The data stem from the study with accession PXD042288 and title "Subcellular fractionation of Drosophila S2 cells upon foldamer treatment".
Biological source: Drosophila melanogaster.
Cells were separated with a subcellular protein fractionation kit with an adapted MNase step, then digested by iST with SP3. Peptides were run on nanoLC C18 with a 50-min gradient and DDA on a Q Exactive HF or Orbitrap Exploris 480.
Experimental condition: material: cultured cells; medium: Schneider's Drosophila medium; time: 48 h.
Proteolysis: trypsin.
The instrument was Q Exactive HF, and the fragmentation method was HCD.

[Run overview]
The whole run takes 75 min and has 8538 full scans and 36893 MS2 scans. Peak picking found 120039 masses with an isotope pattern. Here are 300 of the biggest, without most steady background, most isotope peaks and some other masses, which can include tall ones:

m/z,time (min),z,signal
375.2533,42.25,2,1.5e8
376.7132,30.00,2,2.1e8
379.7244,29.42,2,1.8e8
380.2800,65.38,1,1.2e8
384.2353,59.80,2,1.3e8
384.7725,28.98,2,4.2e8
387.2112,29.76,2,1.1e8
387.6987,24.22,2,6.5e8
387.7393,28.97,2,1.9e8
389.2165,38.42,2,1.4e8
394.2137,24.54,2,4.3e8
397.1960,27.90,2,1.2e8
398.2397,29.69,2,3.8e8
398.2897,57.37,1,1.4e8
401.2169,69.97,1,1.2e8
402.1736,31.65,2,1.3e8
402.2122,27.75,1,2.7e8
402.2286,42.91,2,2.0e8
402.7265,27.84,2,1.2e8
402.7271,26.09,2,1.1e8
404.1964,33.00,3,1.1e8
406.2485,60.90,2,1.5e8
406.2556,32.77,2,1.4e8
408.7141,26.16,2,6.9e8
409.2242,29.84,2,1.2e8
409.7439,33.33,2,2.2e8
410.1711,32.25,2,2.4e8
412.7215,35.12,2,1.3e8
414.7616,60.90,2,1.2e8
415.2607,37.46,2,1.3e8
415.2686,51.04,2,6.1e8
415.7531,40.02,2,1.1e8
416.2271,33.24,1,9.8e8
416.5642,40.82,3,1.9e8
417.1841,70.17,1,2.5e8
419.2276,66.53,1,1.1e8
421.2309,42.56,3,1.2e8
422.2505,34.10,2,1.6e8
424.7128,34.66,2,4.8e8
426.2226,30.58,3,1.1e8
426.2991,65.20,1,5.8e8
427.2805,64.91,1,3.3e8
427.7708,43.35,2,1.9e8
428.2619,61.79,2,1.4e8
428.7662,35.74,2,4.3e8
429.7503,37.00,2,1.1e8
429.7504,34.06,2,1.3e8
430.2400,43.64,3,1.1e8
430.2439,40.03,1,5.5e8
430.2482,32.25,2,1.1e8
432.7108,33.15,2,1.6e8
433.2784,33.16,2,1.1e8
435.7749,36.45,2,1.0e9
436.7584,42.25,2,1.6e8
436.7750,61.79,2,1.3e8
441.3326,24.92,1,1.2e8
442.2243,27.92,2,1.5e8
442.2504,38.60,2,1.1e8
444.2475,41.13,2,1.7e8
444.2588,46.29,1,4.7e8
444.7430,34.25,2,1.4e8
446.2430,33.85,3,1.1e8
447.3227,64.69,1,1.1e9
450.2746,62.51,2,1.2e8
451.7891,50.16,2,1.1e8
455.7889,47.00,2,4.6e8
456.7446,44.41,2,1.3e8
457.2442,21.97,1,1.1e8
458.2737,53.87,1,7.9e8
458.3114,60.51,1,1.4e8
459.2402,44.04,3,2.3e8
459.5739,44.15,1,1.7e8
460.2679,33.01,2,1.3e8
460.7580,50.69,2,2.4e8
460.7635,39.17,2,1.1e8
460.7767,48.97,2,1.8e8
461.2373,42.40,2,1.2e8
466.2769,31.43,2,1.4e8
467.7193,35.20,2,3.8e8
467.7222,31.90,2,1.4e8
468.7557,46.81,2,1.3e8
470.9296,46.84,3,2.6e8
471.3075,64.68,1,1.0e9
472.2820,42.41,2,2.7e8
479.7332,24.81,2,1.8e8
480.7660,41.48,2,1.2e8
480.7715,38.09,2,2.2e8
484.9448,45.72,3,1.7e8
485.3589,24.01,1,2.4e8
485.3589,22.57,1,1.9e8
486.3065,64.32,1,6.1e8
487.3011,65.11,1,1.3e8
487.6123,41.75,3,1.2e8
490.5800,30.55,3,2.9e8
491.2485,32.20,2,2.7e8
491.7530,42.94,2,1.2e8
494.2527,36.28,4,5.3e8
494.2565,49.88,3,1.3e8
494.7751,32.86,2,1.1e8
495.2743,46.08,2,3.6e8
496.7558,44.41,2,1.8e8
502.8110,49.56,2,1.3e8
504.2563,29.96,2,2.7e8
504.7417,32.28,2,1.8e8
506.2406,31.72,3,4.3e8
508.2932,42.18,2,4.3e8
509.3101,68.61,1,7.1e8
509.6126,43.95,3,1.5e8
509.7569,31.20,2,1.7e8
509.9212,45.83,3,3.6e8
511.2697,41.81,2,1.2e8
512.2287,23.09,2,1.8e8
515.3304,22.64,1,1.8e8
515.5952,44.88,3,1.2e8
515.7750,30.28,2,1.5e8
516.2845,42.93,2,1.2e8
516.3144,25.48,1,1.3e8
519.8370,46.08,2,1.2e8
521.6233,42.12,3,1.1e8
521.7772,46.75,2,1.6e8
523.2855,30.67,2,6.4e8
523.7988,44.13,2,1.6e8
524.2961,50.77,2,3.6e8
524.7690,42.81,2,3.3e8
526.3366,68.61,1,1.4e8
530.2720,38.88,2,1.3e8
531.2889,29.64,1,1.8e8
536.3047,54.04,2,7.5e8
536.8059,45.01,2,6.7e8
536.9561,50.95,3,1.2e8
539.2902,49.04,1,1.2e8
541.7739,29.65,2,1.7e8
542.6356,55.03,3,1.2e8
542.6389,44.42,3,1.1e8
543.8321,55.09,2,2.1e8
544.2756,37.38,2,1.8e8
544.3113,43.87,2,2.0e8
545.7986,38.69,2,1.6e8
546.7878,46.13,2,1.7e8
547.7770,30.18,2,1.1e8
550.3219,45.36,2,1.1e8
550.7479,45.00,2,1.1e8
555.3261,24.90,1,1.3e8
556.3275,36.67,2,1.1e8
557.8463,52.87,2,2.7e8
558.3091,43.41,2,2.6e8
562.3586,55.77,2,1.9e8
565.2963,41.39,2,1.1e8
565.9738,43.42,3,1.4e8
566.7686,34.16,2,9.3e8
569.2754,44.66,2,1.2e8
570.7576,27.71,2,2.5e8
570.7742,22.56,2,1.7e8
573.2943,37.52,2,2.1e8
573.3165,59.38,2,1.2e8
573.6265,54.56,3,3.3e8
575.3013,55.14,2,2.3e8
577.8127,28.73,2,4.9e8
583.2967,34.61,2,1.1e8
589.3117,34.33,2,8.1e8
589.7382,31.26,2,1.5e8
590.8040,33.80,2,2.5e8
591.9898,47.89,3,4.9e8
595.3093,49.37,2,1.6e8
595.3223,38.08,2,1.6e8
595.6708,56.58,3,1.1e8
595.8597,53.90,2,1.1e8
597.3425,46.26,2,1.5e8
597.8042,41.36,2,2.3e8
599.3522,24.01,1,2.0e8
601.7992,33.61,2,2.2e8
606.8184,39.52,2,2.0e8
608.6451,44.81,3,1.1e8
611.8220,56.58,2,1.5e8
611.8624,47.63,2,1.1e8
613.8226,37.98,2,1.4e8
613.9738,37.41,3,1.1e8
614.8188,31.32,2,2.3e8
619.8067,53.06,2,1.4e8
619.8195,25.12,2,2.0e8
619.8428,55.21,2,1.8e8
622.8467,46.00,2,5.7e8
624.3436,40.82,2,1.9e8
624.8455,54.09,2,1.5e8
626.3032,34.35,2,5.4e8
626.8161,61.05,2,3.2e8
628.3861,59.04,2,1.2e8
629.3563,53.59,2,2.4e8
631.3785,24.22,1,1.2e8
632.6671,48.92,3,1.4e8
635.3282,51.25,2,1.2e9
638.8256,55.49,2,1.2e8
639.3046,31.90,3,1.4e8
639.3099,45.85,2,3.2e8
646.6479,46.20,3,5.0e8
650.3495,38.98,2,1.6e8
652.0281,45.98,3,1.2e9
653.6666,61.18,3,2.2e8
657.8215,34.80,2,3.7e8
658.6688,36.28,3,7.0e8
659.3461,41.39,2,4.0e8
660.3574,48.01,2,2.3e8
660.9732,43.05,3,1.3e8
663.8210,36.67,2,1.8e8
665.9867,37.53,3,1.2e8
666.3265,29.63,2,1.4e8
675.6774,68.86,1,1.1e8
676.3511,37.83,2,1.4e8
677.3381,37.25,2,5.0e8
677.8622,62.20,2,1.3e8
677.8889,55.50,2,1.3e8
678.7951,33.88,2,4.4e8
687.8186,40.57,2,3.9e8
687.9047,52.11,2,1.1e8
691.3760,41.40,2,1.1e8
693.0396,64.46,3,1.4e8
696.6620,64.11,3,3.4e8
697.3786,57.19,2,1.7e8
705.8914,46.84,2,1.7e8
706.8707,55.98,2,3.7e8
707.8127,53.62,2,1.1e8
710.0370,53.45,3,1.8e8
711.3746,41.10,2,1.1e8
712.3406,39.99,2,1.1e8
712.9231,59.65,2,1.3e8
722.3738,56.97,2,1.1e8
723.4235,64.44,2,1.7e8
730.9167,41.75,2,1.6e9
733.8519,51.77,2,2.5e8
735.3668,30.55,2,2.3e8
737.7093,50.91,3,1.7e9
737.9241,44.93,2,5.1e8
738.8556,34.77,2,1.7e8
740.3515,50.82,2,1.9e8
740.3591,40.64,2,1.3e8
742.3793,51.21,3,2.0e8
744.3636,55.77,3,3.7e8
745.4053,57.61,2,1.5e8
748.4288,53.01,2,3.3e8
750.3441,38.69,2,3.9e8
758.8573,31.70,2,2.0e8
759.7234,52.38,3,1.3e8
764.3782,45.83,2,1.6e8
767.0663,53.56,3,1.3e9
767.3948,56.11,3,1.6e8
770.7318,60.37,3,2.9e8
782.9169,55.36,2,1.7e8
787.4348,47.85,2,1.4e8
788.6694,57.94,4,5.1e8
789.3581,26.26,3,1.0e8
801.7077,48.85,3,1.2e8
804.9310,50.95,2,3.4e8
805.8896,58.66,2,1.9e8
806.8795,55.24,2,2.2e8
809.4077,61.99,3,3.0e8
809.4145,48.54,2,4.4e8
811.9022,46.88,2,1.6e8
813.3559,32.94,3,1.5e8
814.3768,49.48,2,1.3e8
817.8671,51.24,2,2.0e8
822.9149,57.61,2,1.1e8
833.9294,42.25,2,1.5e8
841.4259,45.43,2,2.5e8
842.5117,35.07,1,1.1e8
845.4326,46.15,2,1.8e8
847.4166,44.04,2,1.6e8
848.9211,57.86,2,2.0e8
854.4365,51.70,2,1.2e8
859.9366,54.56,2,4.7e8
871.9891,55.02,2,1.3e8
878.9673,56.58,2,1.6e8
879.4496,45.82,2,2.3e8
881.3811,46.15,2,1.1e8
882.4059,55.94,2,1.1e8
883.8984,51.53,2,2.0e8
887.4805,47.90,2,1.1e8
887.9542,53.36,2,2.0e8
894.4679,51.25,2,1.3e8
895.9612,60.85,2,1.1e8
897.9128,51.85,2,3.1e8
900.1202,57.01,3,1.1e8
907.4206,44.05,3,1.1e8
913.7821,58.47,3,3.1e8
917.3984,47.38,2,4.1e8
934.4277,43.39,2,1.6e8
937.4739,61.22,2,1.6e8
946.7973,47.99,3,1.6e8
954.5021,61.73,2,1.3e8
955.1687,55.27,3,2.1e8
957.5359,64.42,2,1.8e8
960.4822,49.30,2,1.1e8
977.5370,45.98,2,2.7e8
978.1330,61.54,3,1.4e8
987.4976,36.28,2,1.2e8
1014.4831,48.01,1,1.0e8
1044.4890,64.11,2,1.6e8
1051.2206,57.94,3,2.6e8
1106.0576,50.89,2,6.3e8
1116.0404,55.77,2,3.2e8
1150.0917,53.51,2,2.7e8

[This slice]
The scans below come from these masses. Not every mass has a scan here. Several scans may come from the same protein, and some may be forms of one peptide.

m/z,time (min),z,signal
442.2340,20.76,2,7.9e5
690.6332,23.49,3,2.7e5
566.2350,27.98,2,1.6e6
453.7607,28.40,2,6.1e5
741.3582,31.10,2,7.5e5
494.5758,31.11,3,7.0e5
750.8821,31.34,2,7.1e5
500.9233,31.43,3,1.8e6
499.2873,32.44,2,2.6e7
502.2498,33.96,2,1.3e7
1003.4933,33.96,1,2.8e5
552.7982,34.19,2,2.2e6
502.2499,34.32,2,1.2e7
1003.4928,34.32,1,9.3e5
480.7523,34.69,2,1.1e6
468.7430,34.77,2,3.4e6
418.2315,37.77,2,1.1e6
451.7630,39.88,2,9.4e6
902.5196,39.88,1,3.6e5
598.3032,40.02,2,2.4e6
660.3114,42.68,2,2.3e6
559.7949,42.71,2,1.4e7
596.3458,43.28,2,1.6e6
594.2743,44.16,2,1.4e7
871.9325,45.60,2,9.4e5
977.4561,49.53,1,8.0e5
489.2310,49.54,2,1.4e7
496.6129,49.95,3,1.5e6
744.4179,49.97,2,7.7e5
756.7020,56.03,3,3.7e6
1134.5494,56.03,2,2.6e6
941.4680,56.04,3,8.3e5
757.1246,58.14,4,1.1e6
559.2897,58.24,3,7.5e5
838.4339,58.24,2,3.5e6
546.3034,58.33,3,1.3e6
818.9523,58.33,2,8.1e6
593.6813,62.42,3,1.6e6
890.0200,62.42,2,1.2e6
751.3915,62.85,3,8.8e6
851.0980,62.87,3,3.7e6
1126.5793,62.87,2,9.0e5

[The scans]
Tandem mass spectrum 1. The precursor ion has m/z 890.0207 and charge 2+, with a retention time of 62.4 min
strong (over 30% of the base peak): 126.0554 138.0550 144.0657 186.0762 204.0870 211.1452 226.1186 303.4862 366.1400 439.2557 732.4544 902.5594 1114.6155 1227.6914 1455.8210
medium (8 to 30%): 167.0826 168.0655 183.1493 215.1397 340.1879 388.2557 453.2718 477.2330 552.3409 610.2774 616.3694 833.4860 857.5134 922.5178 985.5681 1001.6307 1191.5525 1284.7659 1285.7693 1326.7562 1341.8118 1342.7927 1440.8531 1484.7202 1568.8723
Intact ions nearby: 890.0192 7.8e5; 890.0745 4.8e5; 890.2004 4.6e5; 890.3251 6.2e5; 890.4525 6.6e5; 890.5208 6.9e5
Explained peaks: y4 = 388.2557; y6 = 616.3694; y8 = 857.5134; y9 = 985.5681; y10 = 1114.6155; y11 = 1227.6914; y12 = 1326.7562; y13 = 1455.8210; y14 = 1568.8723; y15(2+) = 833.4860; b2 = 211.1452; b4 = 453.2718; b5 = 552.3409; b8 = 922.5178; a2 = 183.1493; int(PLE) = 340.1879; int(PLEV) = 439.2557
Likeliest peptide: IPLEVIEQIQIDGLAK, near certain

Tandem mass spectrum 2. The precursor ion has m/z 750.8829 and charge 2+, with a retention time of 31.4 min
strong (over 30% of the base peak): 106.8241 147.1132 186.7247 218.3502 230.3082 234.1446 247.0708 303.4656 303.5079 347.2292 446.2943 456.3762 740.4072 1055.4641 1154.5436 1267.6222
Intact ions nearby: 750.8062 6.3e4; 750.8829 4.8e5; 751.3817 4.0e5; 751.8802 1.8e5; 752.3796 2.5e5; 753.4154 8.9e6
Explained peaks: y1 = 147.1132; y2 = 234.1446; y3 = 347.2292; y4 = 446.2943; b9 = 1055.4641; b10 = 1154.5436; b11 = 1267.6222
Likeliest peptide: ETEPPRETDVLSK, very likely

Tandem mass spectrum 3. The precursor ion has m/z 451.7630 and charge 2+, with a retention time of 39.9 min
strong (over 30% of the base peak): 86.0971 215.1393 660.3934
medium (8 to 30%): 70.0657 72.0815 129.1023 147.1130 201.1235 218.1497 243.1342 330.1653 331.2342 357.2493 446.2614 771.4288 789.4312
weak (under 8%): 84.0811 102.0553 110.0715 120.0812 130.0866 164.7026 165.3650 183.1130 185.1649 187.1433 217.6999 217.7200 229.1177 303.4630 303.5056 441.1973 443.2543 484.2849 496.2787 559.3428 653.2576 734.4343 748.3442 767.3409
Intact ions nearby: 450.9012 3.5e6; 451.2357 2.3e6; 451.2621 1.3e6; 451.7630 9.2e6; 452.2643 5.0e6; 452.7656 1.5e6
Explained peaks: y1 = 147.1130; y2 = 218.1497; y3 = 331.2342; y4 = 446.2614; y5 = 559.3428; y6 = 660.3934; y7 = 789.4312; b2 = 243.1342; y1-H2O = 129.1023; y1-NH3 = 130.0866; y2-NH3 = 201.1235; y7-H2O = 771.4288; a2 = 215.1393; parent-NH3(2+) = 443.2543; int(LD) = 229.1177; int(TLD) = 330.1653; Imm-K-NH3 = 84.0811; Imm-L/I = 86.0971; Imm-E = 102.0553
Likeliest peptide: LETLDLAK, near certain

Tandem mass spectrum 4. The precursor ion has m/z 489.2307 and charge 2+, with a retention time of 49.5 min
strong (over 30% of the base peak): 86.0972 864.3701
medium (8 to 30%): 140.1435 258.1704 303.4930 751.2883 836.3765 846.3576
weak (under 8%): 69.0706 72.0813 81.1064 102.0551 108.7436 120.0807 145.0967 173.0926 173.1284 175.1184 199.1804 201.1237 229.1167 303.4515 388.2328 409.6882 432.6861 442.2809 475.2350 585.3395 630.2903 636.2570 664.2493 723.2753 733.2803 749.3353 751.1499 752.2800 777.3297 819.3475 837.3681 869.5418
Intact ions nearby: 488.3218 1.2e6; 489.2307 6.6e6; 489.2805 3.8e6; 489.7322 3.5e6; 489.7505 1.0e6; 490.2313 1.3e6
Explained peaks: y1 = 175.1184; y3 = 475.2350; y5 = 749.3353; y6 = 864.3701; y6(2+) = 432.6861; b2 = 229.1167; y6-H2O = 846.3576; a2 = 201.1237; Imm-L/I = 86.0972
Likeliest peptide: LDC[+58.0055]IWNR, very likely

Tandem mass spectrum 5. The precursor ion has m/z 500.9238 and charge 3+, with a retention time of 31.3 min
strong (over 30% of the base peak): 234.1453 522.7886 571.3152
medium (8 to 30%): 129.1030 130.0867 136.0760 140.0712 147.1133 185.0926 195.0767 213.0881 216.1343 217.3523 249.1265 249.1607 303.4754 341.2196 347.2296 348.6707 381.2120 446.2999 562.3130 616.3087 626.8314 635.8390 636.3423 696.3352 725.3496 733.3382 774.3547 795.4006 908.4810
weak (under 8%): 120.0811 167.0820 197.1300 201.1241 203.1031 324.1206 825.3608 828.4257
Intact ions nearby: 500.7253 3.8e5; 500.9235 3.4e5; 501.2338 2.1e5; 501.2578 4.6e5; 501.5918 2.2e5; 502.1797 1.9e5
The same neutral mass as scan 2, at another charge and at about the same time. The peaks in common include scan 2's y1, y2, y3 and y4.
Explained peaks: y1 = 147.1133; y2 = 234.1453; y3 = 347.2296; y4 = 446.2999; y9(2+) = 522.7886; y10(2+) = 571.3152; y10(3+) = 381.2120; y11(2+) = 635.8390; y1-H2O = 129.1030; y1-NH3 = 130.0867; y2-H2O = 216.1343; y10-H2O(2+) = 562.3130; y11-H2O(2+) = 626.8314; b2-H2O = 213.0881; a2 = 203.1031; int(LS) = 201.1241; int(PPRETD) = 696.3352; y11(2+)+i = 636.3423
Likeliest peptide: ETEPPRETDVLSK, near certain

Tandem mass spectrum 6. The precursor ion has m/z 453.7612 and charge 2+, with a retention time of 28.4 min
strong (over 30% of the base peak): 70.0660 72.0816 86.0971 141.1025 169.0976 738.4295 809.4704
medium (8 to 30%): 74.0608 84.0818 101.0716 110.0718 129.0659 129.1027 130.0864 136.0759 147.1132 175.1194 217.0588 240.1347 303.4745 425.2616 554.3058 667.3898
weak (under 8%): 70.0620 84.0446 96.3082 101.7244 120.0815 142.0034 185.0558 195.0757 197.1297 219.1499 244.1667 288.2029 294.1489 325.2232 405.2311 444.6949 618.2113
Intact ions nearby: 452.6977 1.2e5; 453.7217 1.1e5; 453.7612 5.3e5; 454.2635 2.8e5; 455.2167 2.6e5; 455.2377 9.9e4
Explained peaks: y1 = 175.1194; y2 = 288.2029; y3 = 425.2616; y4 = 554.3058; y5 = 667.3898; y6 = 738.4295; y7 = 809.4704; y7(2+) = 405.2311; b2 = 169.0976; b3 = 240.1347; a2 = 141.1025; Imm-P = 70.0660; Imm-E-H2O = 84.0446; Imm-L/I = 86.0971; Imm-H = 110.0718
Likeliest peptide: PAALEHLR, very likely

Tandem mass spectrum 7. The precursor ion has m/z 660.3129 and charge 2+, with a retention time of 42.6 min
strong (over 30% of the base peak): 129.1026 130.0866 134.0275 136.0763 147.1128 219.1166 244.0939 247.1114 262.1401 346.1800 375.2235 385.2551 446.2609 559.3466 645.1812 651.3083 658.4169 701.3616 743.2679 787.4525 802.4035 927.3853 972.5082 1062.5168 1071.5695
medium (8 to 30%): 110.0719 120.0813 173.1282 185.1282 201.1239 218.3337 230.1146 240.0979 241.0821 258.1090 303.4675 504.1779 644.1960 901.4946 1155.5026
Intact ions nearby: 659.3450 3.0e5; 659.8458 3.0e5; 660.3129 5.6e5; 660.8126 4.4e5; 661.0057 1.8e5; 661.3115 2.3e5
Explained peaks: y1 = 147.1128; y2 = 262.1401; y3 = 375.2235; y4 = 446.2609; y5 = 559.3466; y6 = 658.4169; y7 = 787.4525; y8 = 901.4946; y9 = 1062.5168; b2 = 258.1090; y1-H2O = 129.1026; y1-NH3 = 130.0866; b2-H2O = 240.0979; b2-NH3 = 241.0821; b5-H2O = 644.1960; b5-NH3 = 645.1812; b6-H2O = 743.2679; b8-H2O = 927.3853; b10-H2O = 1155.5026; a2 = 230.1146; parent-H2O(2+) = 651.3083; int(LA) = 185.1282; int(NE) = 244.0939; int(C[+58.0055]NEV) = 504.1779
Likeliest peptide: QEC[+58.0055]NEVLALDK, very likely

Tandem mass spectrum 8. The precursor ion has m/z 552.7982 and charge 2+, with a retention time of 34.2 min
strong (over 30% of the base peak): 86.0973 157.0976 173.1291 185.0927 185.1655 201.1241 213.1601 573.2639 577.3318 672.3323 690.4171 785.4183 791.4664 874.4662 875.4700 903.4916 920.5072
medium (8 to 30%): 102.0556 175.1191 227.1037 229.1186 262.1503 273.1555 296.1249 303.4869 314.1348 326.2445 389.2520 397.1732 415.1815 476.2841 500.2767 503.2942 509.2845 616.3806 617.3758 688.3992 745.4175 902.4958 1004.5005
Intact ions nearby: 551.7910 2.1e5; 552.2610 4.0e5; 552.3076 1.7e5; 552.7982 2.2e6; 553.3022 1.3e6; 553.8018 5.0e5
Explained peaks: y1 = 175.1191; y2 = 262.1503; y4 = 476.2841; y5 = 577.3318; y6 = 690.4171; y7 = 791.4664; y8 = 920.5072; y9(2+) = 509.2845; b2 = 185.0927; b3 = 314.1348; b4 = 415.1815; y8-H2O = 902.4958; y9-H2O(2+) = 500.2767; b3-H2O = 296.1249; b4-H2O = 397.1732; a2 = 157.0976; int(IS-CO) = 173.1291; int(IS) = 201.1241; int(PE) = 227.1037; Imm-L/I = 86.0973; Imm-E = 102.0556
Likeliest peptide: SPETLTTISR, near certain
Likely co-fragmented peptide: VEEEINTLR, 2+, precursor 551.79. Ions: b2 = 229.1186; y3 = 389.2520; y4 = 503.2942; y5 = 616.3806; y6 = 745.4175; y7 = 874.4662

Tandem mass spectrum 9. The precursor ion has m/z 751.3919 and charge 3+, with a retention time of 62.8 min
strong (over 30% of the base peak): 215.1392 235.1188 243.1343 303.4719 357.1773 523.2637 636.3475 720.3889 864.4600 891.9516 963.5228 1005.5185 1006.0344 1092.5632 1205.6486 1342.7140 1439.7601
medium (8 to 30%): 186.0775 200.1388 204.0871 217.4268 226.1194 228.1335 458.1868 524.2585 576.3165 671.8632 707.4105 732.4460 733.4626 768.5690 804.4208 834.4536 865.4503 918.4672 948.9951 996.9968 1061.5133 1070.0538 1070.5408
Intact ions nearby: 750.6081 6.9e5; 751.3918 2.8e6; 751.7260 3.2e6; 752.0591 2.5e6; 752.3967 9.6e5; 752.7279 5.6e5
Explained peaks: y4 = 523.2637; y5 = 636.3475; y7 = 864.4600; y8 = 963.5228; y9 = 1092.5632; y10 = 1205.6486; y11 = 1342.7140; y11(2+) = 671.8632; y12 = 1439.7601; y12(2+) = 720.3889; y14(2+) = 834.4536; y15(2+) = 891.9516; y17(2+) = 1005.5185; y18(2+) = 1070.0538; b2 = 243.1343; b3 = 357.1773; b9(2+) = 524.2585; b15(2+) = 865.4503; y17-NH3(2+) = 996.9968; y18-NH3(2+) = 1061.5133; a2 = 215.1392; int(NL-CO) = 200.1388; int(NL) = 228.1335; int(PH) = 235.1188; int(NLDD) = 458.1868; int(PHLEV) = 576.3165
Likeliest peptide: IENLDDLPHLEVLDISFNR, near certain

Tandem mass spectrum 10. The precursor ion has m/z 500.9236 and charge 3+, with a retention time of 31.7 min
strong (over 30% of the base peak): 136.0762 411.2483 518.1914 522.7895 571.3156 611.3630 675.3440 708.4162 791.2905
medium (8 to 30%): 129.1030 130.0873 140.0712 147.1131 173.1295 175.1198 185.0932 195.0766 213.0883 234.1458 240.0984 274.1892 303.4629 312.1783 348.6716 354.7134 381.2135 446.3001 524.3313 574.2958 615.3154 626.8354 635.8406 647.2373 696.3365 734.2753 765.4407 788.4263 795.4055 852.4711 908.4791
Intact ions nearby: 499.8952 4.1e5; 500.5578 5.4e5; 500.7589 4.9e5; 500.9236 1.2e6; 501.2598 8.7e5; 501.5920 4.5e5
The same precursor as scan 5 and at about the same time. Shared peaks include that scan's y1, y2, y4, y9(2+), y10(2+), y10(3+) and y11(2+).
Explained peaks: y1 = 147.1131; y2 = 234.1458; y4 = 446.3001; y9(2+) = 522.7895; y10(2+) = 571.3156; y10(3+) = 381.2135; y11(2+) = 635.8406; y1-H2O = 129.1030; y1-NH3 = 130.0873; y11-H2O(2+) = 626.8354; b2-H2O = 213.0883; int(PPRETD) = 696.3365
Likeliest peptide: ETEPPRETDVLSK, near certain

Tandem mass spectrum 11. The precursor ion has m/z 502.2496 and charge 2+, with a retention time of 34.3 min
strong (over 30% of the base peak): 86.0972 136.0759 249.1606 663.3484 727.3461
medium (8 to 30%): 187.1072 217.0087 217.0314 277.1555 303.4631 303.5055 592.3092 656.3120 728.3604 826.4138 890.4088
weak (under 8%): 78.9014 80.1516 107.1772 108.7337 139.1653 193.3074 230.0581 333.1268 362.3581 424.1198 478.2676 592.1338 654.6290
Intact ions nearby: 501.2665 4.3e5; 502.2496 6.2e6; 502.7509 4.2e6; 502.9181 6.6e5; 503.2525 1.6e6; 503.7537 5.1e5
Explained peaks: y5 = 656.3120; y6 = 727.3461; y7 = 890.4088; b2 = 277.1555; y4-CH4SO = 478.2676; y5-CH4SO = 592.3092; y6-CH4SO = 663.3484; y7-CH4SO = 826.4138; a2 = 249.1606; Imm-L/I = 86.0972; Imm-Y = 136.0759
Likeliest peptide: LYANM(+15.99)FTK, very likely

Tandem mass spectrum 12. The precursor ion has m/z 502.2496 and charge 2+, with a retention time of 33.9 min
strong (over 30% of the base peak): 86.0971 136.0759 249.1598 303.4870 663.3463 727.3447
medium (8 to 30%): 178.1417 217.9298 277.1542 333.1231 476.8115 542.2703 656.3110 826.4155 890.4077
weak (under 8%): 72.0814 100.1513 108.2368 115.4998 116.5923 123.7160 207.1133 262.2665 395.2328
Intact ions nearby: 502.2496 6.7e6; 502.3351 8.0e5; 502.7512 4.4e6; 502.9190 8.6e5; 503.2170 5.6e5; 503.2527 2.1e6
Same precursor as scan 11 and at about the same time. Recurring here: that scan's b2, y5, y6 and y7.
Explained peaks: y3 = 395.2328; y4 = 542.2703; y5 = 656.3110; y6 = 727.3447; y7 = 890.4077; b2 = 277.1542; y6-CH4SO = 663.3463; y7-CH4SO = 826.4155; a2 = 249.1598; int(ANM(+15.99)) = 333.1231; Imm-L/I = 86.0971; Imm-Y = 136.0759
Likeliest peptide: LYANM(+15.99)FTK, near certain

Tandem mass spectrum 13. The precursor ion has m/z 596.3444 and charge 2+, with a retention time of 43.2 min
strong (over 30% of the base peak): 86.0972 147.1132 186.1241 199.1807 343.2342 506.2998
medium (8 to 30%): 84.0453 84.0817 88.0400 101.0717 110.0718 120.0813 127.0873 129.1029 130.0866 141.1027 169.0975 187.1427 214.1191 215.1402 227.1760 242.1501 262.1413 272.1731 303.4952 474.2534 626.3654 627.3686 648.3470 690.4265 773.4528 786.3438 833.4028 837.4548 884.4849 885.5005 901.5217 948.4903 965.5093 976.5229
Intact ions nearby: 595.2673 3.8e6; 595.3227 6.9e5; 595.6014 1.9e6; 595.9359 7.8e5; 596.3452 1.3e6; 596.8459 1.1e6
Explained peaks: y1 = 147.1132; y3 = 343.2342; y4 = 506.2998; y6 = 690.4265; y7 = 837.4548; y8 = 965.5093; b2 = 227.1760; y1-H2O = 129.1029; y1-NH3 = 130.0866; y7-CH4SO = 773.4528; y8-CH4SO = 901.5217; y8-NH3 = 948.4903; a2 = 199.1807; int(LQ) = 242.1501; Imm-Q-NH3 = 84.0453; Imm-K-NH3 = 84.0817; Imm-L/I = 86.0972; Imm-Q = 101.0717
Likeliest peptide: LLQM(+15.99)AIYPVK, near certain

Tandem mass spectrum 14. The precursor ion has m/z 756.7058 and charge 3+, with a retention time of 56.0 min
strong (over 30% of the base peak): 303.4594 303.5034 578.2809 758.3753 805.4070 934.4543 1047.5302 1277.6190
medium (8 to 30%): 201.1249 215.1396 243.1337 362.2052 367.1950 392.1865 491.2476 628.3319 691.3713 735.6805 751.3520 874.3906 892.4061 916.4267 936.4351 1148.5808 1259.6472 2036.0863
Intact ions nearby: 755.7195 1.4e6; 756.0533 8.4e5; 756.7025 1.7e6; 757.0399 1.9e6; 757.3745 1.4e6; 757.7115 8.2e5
Explained peaks: y3 = 362.2052; y4 = 491.2476; y5 = 578.2809; y6 = 691.3713; y7 = 805.4070; y8 = 934.4543; y9 = 1047.5302; y10 = 1148.5808; y11 = 1277.6190; b2 = 243.1337; b8 = 892.4061; y8-H2O = 916.4267; b8-H2O = 874.3906; a2 = 215.1396; int(LS) = 201.1249
Likeliest peptide: ELYVSENGVETIENLSENTK, very likely

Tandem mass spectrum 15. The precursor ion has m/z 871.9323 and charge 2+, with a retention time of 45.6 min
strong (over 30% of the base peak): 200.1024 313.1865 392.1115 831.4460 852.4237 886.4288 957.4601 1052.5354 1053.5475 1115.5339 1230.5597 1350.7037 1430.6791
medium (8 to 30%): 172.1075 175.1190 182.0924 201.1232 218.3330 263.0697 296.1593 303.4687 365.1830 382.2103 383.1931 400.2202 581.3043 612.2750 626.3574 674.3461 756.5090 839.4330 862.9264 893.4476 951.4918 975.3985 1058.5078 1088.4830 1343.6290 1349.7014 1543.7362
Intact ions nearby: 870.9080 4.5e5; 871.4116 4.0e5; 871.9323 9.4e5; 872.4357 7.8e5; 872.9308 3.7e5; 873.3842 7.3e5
Explained peaks: y1 = 175.1190; y5 = 674.3461; y7 = 886.4288; y8 = 957.4601; y9 = 1058.5078; y10 = 1115.5339; y11 = 1230.5597; y12 = 1343.6290; y13 = 1430.6791; y14 = 1543.7362; b2 = 200.1024; b3 = 313.1865; b4 = 400.2202; b2-H2O = 182.0924; b3-NH3 = 296.1593; b4-H2O = 382.2103; b4-NH3 = 383.1931; b9-H2O = 839.4330; a2 = 172.1075; parent-H2O(2+) = 862.9264; int(IS) = 201.1232
Likeliest peptide: QAISLDGTAPDQELER, near certain

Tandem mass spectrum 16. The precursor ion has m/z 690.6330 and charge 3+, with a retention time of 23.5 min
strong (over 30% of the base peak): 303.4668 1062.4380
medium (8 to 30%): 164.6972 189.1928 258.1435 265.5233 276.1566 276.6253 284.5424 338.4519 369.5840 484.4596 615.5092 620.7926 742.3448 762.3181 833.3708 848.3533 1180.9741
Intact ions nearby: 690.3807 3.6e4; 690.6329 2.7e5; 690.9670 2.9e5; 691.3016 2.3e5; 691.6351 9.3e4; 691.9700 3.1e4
Explained peaks: y2 = 276.1566; y6 = 762.3181; y7 = 833.3708; y9 = 1062.4380; b7 = 742.3448; y2-H2O = 258.1435
Likeliest peptide: STVHGIM(+15.99)HENDAQDQDEK, very likely

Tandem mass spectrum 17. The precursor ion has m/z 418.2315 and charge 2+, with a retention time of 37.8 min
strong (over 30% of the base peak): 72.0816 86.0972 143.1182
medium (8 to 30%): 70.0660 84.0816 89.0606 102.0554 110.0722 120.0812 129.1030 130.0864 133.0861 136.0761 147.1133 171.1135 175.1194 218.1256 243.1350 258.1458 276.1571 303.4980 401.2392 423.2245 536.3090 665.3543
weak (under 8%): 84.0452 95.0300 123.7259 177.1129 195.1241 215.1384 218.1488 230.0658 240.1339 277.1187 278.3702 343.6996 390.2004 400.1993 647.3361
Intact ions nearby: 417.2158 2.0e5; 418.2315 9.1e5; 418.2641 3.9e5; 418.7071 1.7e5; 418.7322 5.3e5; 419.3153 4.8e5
Explained peaks: y1 = 147.1133; y2 = 276.1571; y3 = 423.2245; y4 = 536.3090; y5 = 665.3543; b2 = 171.1135; y1-H2O = 129.1030; y1-NH3 = 130.0864; y2-H2O = 258.1458; y5-H2O = 647.3361; a2 = 143.1182; int(EL-CO) = 215.1384; int(EL) = 243.1350; int(FE) = 277.1187; Imm-V = 72.0816; Imm-E-H2O = 84.0452; Imm-K-NH3 = 84.0816; Imm-L/I = 86.0972; Imm-E = 102.0554; Imm-F = 120.0812
Likeliest peptide: AVELFEK, near certain

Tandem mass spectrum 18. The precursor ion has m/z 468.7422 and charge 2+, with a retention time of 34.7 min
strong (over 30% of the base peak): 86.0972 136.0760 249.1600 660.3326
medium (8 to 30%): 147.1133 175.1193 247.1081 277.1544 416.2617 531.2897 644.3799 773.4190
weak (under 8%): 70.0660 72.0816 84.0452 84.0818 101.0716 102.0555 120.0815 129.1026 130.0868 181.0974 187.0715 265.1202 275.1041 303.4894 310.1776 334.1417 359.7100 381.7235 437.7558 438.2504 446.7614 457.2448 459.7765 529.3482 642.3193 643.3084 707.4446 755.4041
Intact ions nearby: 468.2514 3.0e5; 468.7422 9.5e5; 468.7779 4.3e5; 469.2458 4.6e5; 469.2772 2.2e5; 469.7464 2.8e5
Explained peaks: y1 = 175.1193; y3 = 416.2617; y4 = 531.2897; y5 = 660.3326; y6 = 773.4190; b2 = 277.1544; y5-H2O = 642.3193; y5-NH3 = 643.3084; y6-H2O = 755.4041; a2 = 249.1600; Imm-E-H2O = 84.0452; Imm-L/I = 86.0972; Imm-Q = 101.0716; Imm-E = 102.0555; Imm-Y = 136.0760
Likeliest peptide: YLEDQLR, near certain

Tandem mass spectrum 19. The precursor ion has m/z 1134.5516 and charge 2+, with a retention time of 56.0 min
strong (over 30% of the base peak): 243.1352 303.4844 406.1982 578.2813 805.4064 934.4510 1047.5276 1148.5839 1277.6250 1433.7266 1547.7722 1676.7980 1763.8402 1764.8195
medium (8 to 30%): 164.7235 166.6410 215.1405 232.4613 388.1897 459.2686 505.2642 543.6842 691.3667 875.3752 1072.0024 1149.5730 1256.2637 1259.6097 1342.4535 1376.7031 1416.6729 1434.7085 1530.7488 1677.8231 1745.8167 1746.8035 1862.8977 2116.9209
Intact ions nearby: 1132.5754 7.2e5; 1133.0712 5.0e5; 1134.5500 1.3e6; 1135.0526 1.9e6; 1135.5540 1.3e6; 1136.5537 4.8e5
The same neutral mass as scan 14, in a different charge state and at about the same time. The peaks in common include scan 14's b2, y5, y6, y7, y8, y9, y10 and y11.
Explained peaks: y5 = 578.2813; y6 = 691.3667; y7 = 805.4064; y8 = 934.4510; y9 = 1047.5276; y10 = 1148.5839; y11 = 1277.6250; y12 = 1376.7031; y13 = 1433.7266; y14 = 1547.7722; y15 = 1676.7980; y16 = 1763.8402; y17 = 1862.8977; b2 = 243.1352; b3 = 406.1982; b4 = 505.2642; y11-H2O = 1259.6097; y13-NH3 = 1416.6729; y14-NH3 = 1530.7488; y16-H2O = 1745.8167; y16-NH3 = 1746.8035; b3-H2O = 388.1897; b8-NH3 = 875.3752; a2 = 215.1405
Likeliest peptide: ELYVSENGVETIENLSENTK, near certain

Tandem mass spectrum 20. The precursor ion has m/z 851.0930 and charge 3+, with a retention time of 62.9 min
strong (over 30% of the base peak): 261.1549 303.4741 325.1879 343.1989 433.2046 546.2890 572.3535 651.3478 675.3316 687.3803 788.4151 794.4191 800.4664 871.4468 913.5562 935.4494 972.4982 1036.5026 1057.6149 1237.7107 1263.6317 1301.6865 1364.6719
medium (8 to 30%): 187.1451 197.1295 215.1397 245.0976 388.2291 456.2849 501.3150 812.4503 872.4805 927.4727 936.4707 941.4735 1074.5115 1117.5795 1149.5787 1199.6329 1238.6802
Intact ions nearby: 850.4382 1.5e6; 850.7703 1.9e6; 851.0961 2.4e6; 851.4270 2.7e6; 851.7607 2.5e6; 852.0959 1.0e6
Explained peaks: y2 = 261.1549; y4 = 433.2046; y5 = 546.2890; y6 = 675.3316; y7 = 788.4151; y8 = 935.4494; y9 = 1036.5026; y10 = 1149.5787; y11 = 1263.6317; y12 = 1364.6719; b2 = 215.1397; b3 = 343.1989; b4 = 456.2849; b7 = 812.4503; b8 = 927.4727; b9 = 1074.5115; y8-CH4SO = 871.4468; y9-CH4SO = 972.4982; y11-CH4SO = 1199.6329; b2-H2O = 197.1295; b3-H2O = 325.1879; a2 = 187.1451
Likeliest peptide: ITQIENLDM(+15.99)LTNLTM(+15.99)LELGDNK, near certain

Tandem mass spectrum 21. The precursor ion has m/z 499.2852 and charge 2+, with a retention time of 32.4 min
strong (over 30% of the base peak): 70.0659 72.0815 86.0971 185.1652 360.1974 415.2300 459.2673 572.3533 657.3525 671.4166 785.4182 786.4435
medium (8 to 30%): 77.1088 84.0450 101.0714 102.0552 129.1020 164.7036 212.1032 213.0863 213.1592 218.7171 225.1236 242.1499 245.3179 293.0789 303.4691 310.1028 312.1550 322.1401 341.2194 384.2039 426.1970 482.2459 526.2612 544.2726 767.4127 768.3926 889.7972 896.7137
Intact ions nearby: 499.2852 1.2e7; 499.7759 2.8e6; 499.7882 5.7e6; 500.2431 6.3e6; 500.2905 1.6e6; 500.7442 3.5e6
Explained peaks: y4 = 415.2300; y5 = 544.2726; y6 = 657.3525; y7 = 785.4182; b2 = 213.1592; b3 = 341.2194; y1-H2O = 129.1020; y5-H2O = 526.2612; y7-H2O = 767.4127; y7-NH3 = 768.3926; y7-H2O(2+) = 384.2039; a2 = 185.1652; int(IQ) = 242.1499; Imm-P = 70.0659; Imm-V = 72.0815; Imm-E-H2O = 84.0450; Imm-L/I = 86.0971; Imm-Q = 101.0714; Imm-E = 102.0552
Likeliest peptide: VIQLEPGNK, very likely

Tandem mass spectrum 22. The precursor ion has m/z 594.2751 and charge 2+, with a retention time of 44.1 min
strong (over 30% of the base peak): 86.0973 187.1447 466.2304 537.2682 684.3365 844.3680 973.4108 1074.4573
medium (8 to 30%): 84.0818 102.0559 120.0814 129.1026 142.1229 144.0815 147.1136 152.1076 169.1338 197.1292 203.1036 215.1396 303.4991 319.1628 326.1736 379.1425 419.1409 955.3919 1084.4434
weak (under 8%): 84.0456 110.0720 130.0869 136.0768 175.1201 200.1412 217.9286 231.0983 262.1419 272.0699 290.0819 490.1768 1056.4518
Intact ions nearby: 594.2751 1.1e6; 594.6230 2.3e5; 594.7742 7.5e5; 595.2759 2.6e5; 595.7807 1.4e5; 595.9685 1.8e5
Explained peaks: y1 = 147.1136; y4 = 537.2682; y7 = 973.4108; y8 = 1074.4573; b2 = 215.1396; y1-H2O = 129.1026; y1-NH3 = 130.0869; y7-H2O = 955.3919; y8-H2O = 1056.4518; b2-H2O = 197.1292; a2 = 187.1447; Imm-K-NH3 = 84.0818; Imm-L/I = 86.0973
Likeliest peptide: LTM[+15.9949]KC[+58.0055]SW[+15.9949]TK, toss-up

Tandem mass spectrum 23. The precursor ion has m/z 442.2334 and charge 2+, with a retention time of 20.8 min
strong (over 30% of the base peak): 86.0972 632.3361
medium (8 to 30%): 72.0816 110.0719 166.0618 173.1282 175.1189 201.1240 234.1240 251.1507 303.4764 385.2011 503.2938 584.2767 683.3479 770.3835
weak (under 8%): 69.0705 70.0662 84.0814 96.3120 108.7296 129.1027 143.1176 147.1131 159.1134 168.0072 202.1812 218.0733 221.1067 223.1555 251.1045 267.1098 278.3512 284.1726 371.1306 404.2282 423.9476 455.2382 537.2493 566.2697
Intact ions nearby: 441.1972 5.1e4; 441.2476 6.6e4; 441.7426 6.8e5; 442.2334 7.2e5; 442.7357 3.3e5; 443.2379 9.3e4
Explained peaks: y1 = 147.1131; y4 = 584.2767; y5 = 683.3479; y6 = 770.3835; b2 = 201.1240; y1-H2O = 129.1027; y4-H2O = 566.2697; a2 = 173.1282; Imm-V = 72.0816; Imm-K-NH3 = 84.0814; Imm-L/I = 86.0972
Likeliest peptide: LSVLYC[+58.0055]K, likely

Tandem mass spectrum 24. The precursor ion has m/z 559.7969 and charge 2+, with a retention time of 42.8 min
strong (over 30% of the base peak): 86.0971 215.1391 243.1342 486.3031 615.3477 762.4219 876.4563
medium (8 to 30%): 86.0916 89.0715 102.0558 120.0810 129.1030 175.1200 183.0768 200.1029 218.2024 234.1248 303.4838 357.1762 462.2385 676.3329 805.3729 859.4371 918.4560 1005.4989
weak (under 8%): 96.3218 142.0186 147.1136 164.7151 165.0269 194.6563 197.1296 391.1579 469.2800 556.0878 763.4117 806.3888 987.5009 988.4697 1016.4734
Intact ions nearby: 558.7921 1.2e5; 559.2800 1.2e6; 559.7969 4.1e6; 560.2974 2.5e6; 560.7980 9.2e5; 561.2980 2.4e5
Explained peaks: y1 = 175.1200; y4 = 486.3031; y5 = 615.3477; y6 = 762.4219; y7 = 876.4563; y8 = 1005.4989; b2 = 243.1342; b3 = 357.1762; y4-NH3 = 469.2800; y7-NH3 = 859.4371; y8-NH3 = 988.4697; a2 = 215.1391; int(ENF) = 391.1579; Imm-L/I = 86.0971; Imm-E = 102.0558; Imm-F = 120.0810
Likeliest peptide: LENFEPLTR, near certain
Likely co-fragmented peptide: AQLEDVWEK, 2+, precursor 559.28. Ions: y1 = 147.1136; b2 = 200.1029; y3 = 462.2385; y5 = 676.3329; y6 = 805.3729; y7 = 918.4560

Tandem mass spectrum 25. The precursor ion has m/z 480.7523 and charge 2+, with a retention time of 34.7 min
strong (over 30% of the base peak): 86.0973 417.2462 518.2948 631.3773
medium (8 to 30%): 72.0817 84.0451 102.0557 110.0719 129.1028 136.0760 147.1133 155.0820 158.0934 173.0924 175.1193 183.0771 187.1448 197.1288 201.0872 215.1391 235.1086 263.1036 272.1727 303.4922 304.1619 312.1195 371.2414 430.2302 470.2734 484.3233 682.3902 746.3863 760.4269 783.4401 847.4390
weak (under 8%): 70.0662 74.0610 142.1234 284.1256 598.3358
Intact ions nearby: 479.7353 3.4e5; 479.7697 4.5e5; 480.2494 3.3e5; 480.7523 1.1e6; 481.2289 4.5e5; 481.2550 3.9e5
Explained peaks: y1 = 175.1193; y2 = 304.1619; y3 = 417.2462; y4 = 518.2948; y5 = 631.3773; y6 = 760.4269; b2 = 201.0872; y1-NH3 = 158.0934; b2-H2O = 183.0771; b3-H2O = 312.1195; a1 = 102.0557; a2 = 173.0924; Imm-T = 74.0610; Imm-E-H2O = 84.0451; Imm-L/I = 86.0973
Likeliest peptide: EAELTLER, near certain
Likely co-fragmented peptide: ITDM(+15.99)IVPR, 2+, precursor 480.76. Ions: b2 = 215.1391; y2 = 272.1727; y3 = 371.2414; y4 = 484.3233; y6 = 746.3863; y7 = 847.4390

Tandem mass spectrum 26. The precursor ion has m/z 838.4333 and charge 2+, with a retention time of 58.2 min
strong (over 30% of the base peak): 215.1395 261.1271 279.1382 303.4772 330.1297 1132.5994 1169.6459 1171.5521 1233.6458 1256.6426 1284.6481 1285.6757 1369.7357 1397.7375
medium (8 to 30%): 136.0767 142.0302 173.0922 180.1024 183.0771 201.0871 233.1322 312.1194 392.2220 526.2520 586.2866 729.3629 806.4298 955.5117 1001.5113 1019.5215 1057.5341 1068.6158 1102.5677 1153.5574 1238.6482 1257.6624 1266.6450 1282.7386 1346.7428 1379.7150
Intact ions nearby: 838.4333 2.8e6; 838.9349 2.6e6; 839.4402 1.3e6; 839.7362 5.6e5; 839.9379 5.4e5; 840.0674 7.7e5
Compared with scan 25, this peptide measures about 715.36 Da heavier. Recurring here: scan 25's b2. Moved by the same mass: that scan's y2 to 1019.5215 (y8 here), y3 to 1132.5994 (y9 here), y4 to 1233.6458 (y10 here), y5 to 1346.7428 (y11 here).
Explained peaks: y2 = 279.1382; y3 = 392.2220; y8 = 1019.5215; y9 = 1132.5994; y10 = 1233.6458; y11 = 1346.7428; b2 = 201.0871; b3 = 330.1297; b9 = 1057.5341; b10 = 1171.5521; b10(2+) = 586.2866; b11 = 1284.6481; b12 = 1397.7375; y2-CH4SO = 215.1395; y2-H2O = 261.1271; y8-H2O = 1001.5113; y11-CH4SO = 1282.7386; b2-H2O = 183.0771; b3-H2O = 312.1194; b5-H2O = 526.2520; b10-H2O = 1153.5574; b11-H2O = 1266.6450; b12-H2O = 1379.7150; a2 = 173.0922; a12 = 1369.7357; parent-CH4SO(2+) = 806.4298
Likeliest peptide: EAELTLERDNIIM(+15.99)I, near certain

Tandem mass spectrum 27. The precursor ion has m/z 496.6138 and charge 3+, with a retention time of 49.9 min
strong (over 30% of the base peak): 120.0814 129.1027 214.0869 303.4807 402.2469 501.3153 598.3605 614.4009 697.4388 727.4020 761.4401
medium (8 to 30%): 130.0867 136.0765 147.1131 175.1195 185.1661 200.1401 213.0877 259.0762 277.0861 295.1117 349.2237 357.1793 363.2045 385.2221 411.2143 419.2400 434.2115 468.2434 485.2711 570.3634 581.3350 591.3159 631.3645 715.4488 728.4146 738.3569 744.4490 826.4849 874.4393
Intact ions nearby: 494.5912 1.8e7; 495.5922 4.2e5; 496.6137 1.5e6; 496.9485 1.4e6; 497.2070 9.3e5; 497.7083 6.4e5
Explained peaks: y1 = 175.1195; y3 = 402.2469; y4 = 501.3153; y5 = 614.4009; y6 = 761.4401; b4 = 485.2711; b5 = 598.3605; b6 = 727.4020; b7 = 874.4393; y3-NH3 = 385.2221; y6-CH4SO = 697.4388; y7-CH4SO = 826.4849; b4-NH3 = 468.2434; b5-NH3 = 581.3350; a5 = 570.3634; int(EM(+15.99)-H2O) = 259.0762; int(EM(+15.99)) = 277.0861; int(IEN) = 357.1793
Likeliest peptide: KIENIEM(+15.99)LVNLR, near certain

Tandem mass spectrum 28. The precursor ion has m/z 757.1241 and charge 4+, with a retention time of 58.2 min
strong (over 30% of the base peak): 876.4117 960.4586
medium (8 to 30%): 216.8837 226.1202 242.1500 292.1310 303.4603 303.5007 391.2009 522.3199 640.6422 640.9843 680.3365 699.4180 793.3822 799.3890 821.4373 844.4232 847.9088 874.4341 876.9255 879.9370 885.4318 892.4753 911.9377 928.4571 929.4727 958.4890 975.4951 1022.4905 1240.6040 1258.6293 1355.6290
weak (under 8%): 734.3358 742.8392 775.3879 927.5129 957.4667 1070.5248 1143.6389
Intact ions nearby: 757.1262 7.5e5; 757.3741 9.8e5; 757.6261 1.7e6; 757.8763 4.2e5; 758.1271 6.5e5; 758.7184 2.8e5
Explained peaks: y4 = 522.3199; y7 = 885.4318; y8 = 1022.4905; y10 = 1240.6040; y11 = 1355.6290; y12(2+) = 742.8392; y13(2+) = 799.3890; y14(2+) = 847.9088; y15(2+) = 876.4117; y16(2+) = 911.9377; y17(2+) = 960.4586; y17(3+) = 640.6422; b3 = 292.1310; b4 = 391.2009; b8 = 793.3822; y7-CH4SO = 821.4373; y8-CH4SO = 958.4890; y15-CH4SO(2+) = 844.4232; y16-CH4SO(2+) = 879.9370; b9-H2O = 874.4341; b10-H2O = 975.4951; int(PAG) = 226.1202
Likeliest peptide: SGFVATETVTLPAGPLEDFAHSM(+15.99)EPHLR, near certain

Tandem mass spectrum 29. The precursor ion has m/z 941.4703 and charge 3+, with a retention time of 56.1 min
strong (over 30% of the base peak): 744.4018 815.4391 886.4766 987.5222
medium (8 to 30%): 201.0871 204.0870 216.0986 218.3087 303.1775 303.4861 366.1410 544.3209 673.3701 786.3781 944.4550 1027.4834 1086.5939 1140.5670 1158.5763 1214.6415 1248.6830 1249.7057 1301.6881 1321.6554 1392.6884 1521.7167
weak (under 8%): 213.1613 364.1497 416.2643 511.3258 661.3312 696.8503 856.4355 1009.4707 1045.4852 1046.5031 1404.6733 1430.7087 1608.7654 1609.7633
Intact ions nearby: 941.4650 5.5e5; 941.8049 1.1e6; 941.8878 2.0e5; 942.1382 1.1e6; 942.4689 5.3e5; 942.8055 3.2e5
Explained peaks: y2 = 303.1775; y3 = 416.2643; y4 = 544.3209; y5 = 673.3701; y6 = 744.4018; y7 = 815.4391; y8 = 886.4766; y9 = 987.5222; y10 = 1086.5939; y11 = 1214.6415; y12 = 1301.6881; y13 = 1430.7087; b7 = 786.3781; b9 = 944.4550; b10 = 1045.4852; b11 = 1158.5763; b12 = 1321.6554; b12(2+) = 661.3312; b13 = 1392.6884; b13(2+) = 696.8503; b14 = 1521.7167; b15 = 1608.7654; b10-H2O = 1027.4834; b11-H2O = 1140.5670; int(AE) = 201.0871; int(SQ) = 216.0986; int(YAE) = 364.1497; b15+i = 1609.7633
Likeliest peptide: SVYLDHAGTTLYAESQVTAAAEQLQR, near certain

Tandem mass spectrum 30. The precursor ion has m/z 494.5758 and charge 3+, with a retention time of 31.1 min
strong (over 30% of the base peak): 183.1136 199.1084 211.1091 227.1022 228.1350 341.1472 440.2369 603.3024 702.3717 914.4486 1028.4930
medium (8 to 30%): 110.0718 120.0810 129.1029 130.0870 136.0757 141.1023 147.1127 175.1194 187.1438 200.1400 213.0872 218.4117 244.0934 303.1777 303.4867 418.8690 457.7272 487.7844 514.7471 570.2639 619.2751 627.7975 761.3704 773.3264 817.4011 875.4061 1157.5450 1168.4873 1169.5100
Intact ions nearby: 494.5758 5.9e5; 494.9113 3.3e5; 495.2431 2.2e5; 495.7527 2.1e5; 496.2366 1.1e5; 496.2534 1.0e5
Explained peaks: y1 = 175.1194; y2 = 303.1777; y3 = 440.2369; y4 = 603.3024; y5 = 702.3717; y6 = 817.4011; y7 = 914.4486; y7(2+) = 457.7272; y8 = 1028.4930; y8(2+) = 514.7471; y9 = 1157.5450; y10(2+) = 627.7975; y10(3+) = 418.8690; b2 = 228.1350; y9-H2O(2+) = 570.2639; b2-NH3 = 211.1091; a2 = 200.1400; int(PE-CO) = 199.1084; int(PD) = 213.0872; int(PE) = 227.1022; int(EN) = 244.0934; int(NPE) = 341.1472; Imm-H = 110.0718; Imm-Y = 136.0757
Likeliest peptide: LNPENPDVYHQR, near certain

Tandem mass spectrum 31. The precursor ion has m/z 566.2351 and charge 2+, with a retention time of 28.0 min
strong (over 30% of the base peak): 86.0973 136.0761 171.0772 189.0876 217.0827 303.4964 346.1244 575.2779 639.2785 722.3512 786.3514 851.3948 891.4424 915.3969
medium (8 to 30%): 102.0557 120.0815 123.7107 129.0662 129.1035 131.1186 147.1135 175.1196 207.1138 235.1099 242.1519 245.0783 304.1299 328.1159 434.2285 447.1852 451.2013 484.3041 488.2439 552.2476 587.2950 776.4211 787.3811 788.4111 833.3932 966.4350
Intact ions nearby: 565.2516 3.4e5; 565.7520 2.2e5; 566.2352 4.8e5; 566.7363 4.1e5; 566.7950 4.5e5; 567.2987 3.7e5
Explained peaks: y1 = 175.1196; y3 = 451.2013; y4 = 552.2476; y5 = 639.2785; y6 = 786.3514; y7 = 915.3969; b2 = 217.0827; b3 = 346.1244; y5-CH4SO = 575.2779; y6-CH4SO = 722.3512; y7-CH4SO = 851.3948; b3-H2O = 328.1159; a2 = 189.0876; int(FS-CO) = 207.1138; int(FS) = 235.1099; int(DE) = 245.0783; Imm-E = 102.0557; Imm-F = 120.0815
Likeliest peptide: TDEFSTM(+15.99)ER, near certain

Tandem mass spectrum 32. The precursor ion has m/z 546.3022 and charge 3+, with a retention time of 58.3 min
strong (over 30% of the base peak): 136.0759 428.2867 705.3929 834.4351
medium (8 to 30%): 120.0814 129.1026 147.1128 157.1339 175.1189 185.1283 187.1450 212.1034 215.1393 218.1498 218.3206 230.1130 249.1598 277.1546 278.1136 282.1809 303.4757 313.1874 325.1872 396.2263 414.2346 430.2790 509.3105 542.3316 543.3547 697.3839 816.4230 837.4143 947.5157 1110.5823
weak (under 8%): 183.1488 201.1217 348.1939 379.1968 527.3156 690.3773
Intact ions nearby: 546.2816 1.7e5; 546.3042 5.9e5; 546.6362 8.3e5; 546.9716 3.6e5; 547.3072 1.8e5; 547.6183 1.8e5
Explained peaks: y1 = 147.1128; y2 = 218.1498; y4 = 428.2867; y5 = 542.3316; y6 = 705.3929; y7 = 834.4351; y8 = 947.5157; y9 = 1110.5823; b2 = 185.1283; b3 = 313.1874; b4 = 414.2346; b5 = 527.3156; b6 = 690.3773; y1-H2O = 129.1026; y2-NH3 = 201.1217; y7-H2O = 816.4230; b4-H2O = 396.2263; b5-H2O = 509.3105; a2 = 157.1339; int(TI-CO) = 187.1450; int(NP) = 212.1034; int(TI) = 215.1393; int(QT) = 230.1130; int(IY-CO) = 249.1598; int(IY) = 277.1546; int(YN) = 278.1136; int(PLA) = 282.1809; int(NPL) = 325.1872; Imm-Y = 136.0759
Likeliest peptide: ALQTIYLEYNPLAK, near certain

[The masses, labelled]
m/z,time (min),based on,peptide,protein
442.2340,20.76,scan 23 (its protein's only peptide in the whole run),LSVLYC[+58.0055]K (uncertain),"Klp31E, if the peptide is right (rests on one peptide)"
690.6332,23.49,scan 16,STVHGIM(+15.99)HENDAQDQDEK,Ns1
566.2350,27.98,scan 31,TDEFSTM(+15.99)ER,mal
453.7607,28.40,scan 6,PAALEHLR,-
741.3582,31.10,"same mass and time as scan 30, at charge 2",LNPENPDVYHQR,Tom70
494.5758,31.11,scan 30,LNPENPDVYHQR,Tom70
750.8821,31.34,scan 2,ETEPPRETDVLSK,Fkbp59
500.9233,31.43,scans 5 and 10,ETEPPRETDVLSK,Fkbp59
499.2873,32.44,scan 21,VIQLEPGNK,Fkbp59
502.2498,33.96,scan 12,LYANM(+15.99)FTK,Fkbp59
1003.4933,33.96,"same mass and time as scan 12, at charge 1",LYANM(+15.99)FTK,Fkbp59
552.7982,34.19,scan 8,SPETLTTISR,mal
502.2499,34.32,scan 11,LYANM(+15.99)FTK,Fkbp59
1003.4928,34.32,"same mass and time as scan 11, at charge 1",LYANM(+15.99)FTK,Fkbp59
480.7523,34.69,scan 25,EAELTLER,Fkbp59
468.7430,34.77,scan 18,YLEDQLR,mal
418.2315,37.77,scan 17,AVELFEK,Tom70
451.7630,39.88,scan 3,LETLDLAK,sds22
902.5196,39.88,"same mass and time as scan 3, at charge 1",LETLDLAK,sds22
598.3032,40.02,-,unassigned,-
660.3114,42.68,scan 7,QEC[+58.0055]NEVLALDK,Fkbp59
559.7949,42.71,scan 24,LENFEPLTR,sds22
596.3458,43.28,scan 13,LLQM(+15.99)AIYPVK,mal
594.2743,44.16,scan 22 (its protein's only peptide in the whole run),LTM[+15.9949]KC[+58.0055]SW[+15.9949]TK (only a guess),"RpLP0-like, if the peptide is right (rests on one peptide)"
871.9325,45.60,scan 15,QAISLDGTAPDQELER,Tom70
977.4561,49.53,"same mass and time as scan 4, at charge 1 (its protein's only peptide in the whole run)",LDC[+58.0055]IWNR,Xxylt (rests on one peptide)
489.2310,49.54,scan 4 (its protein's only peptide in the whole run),LDC[+58.0055]IWNR,Xxylt (rests on one peptide)
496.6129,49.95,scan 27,KIENIEM(+15.99)LVNLR,sds22
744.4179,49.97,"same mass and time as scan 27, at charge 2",KIENIEM(+15.99)LVNLR,sds22
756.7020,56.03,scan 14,ELYVSENGVETIENLSENTK,sds22
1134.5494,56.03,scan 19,ELYVSENGVETIENLSENTK,sds22
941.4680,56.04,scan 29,SVYLDHAGTTLYAESQVTAAAEQLQR,mal
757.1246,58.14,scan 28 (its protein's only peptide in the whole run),SGFVATETVTLPAGPLEDFAHSM(+15.99)EPHLR,RpLP0-like (rests on one peptide)
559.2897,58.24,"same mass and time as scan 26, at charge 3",EAELTLERDNIIM(+15.99)I,Fkbp59
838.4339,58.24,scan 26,EAELTLERDNIIM(+15.99)I,Fkbp59
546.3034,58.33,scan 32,ALQTIYLEYNPLAK,sds22
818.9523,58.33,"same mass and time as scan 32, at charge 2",ALQTIYLEYNPLAK,sds22
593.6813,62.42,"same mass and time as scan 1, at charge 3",IPLEVIEQIQIDGLAK,mal
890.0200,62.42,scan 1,IPLEVIEQIQIDGLAK,mal
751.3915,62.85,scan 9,IENLDDLPHLEVLDISFNR,sds22
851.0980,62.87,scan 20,ITQIENLDM(+15.99)LTNLTM(+15.99)LELGDNK,sds22
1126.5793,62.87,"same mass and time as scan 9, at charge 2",IENLDDLPHLEVLDISFNR,sds22

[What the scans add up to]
- Scans 1, 8, 13, 18, 29 and 31: 6 peptides of Molybdenum cofactor sulfurase (mal, Q9VRA2). These scans cover residues 28-53, 180-195, 325-333, 344-350, 513-522 and 734-743 of its 781 residues.
- Scans 2, 5, 7, 10, 11, 12, 21, 25 and 26: 6 peptides of FK506-binding protein 59 (Fkbp59, Q9VL78). These scans cover residues 318-328, 357-365, 388-395, 402-414 and 426-439 of its 439 residues.
- Scans 3, 9, 14, 19, 20, 24, 27 and 32: 7 peptides of Dynein axonemal assembly factor 1 homolog (sds22, Q9U3W5). These scans cover residues 54-62, 98-116, 139-160, 163-174, 219-246 and 285-298 of its 326 residues.
- Scans 15, 17 and 30: 3 peptides of RE66761p (Tom70, Q8MT29). These scans cover residues 58-73, 363-374 and 531-537 of its 589 residues.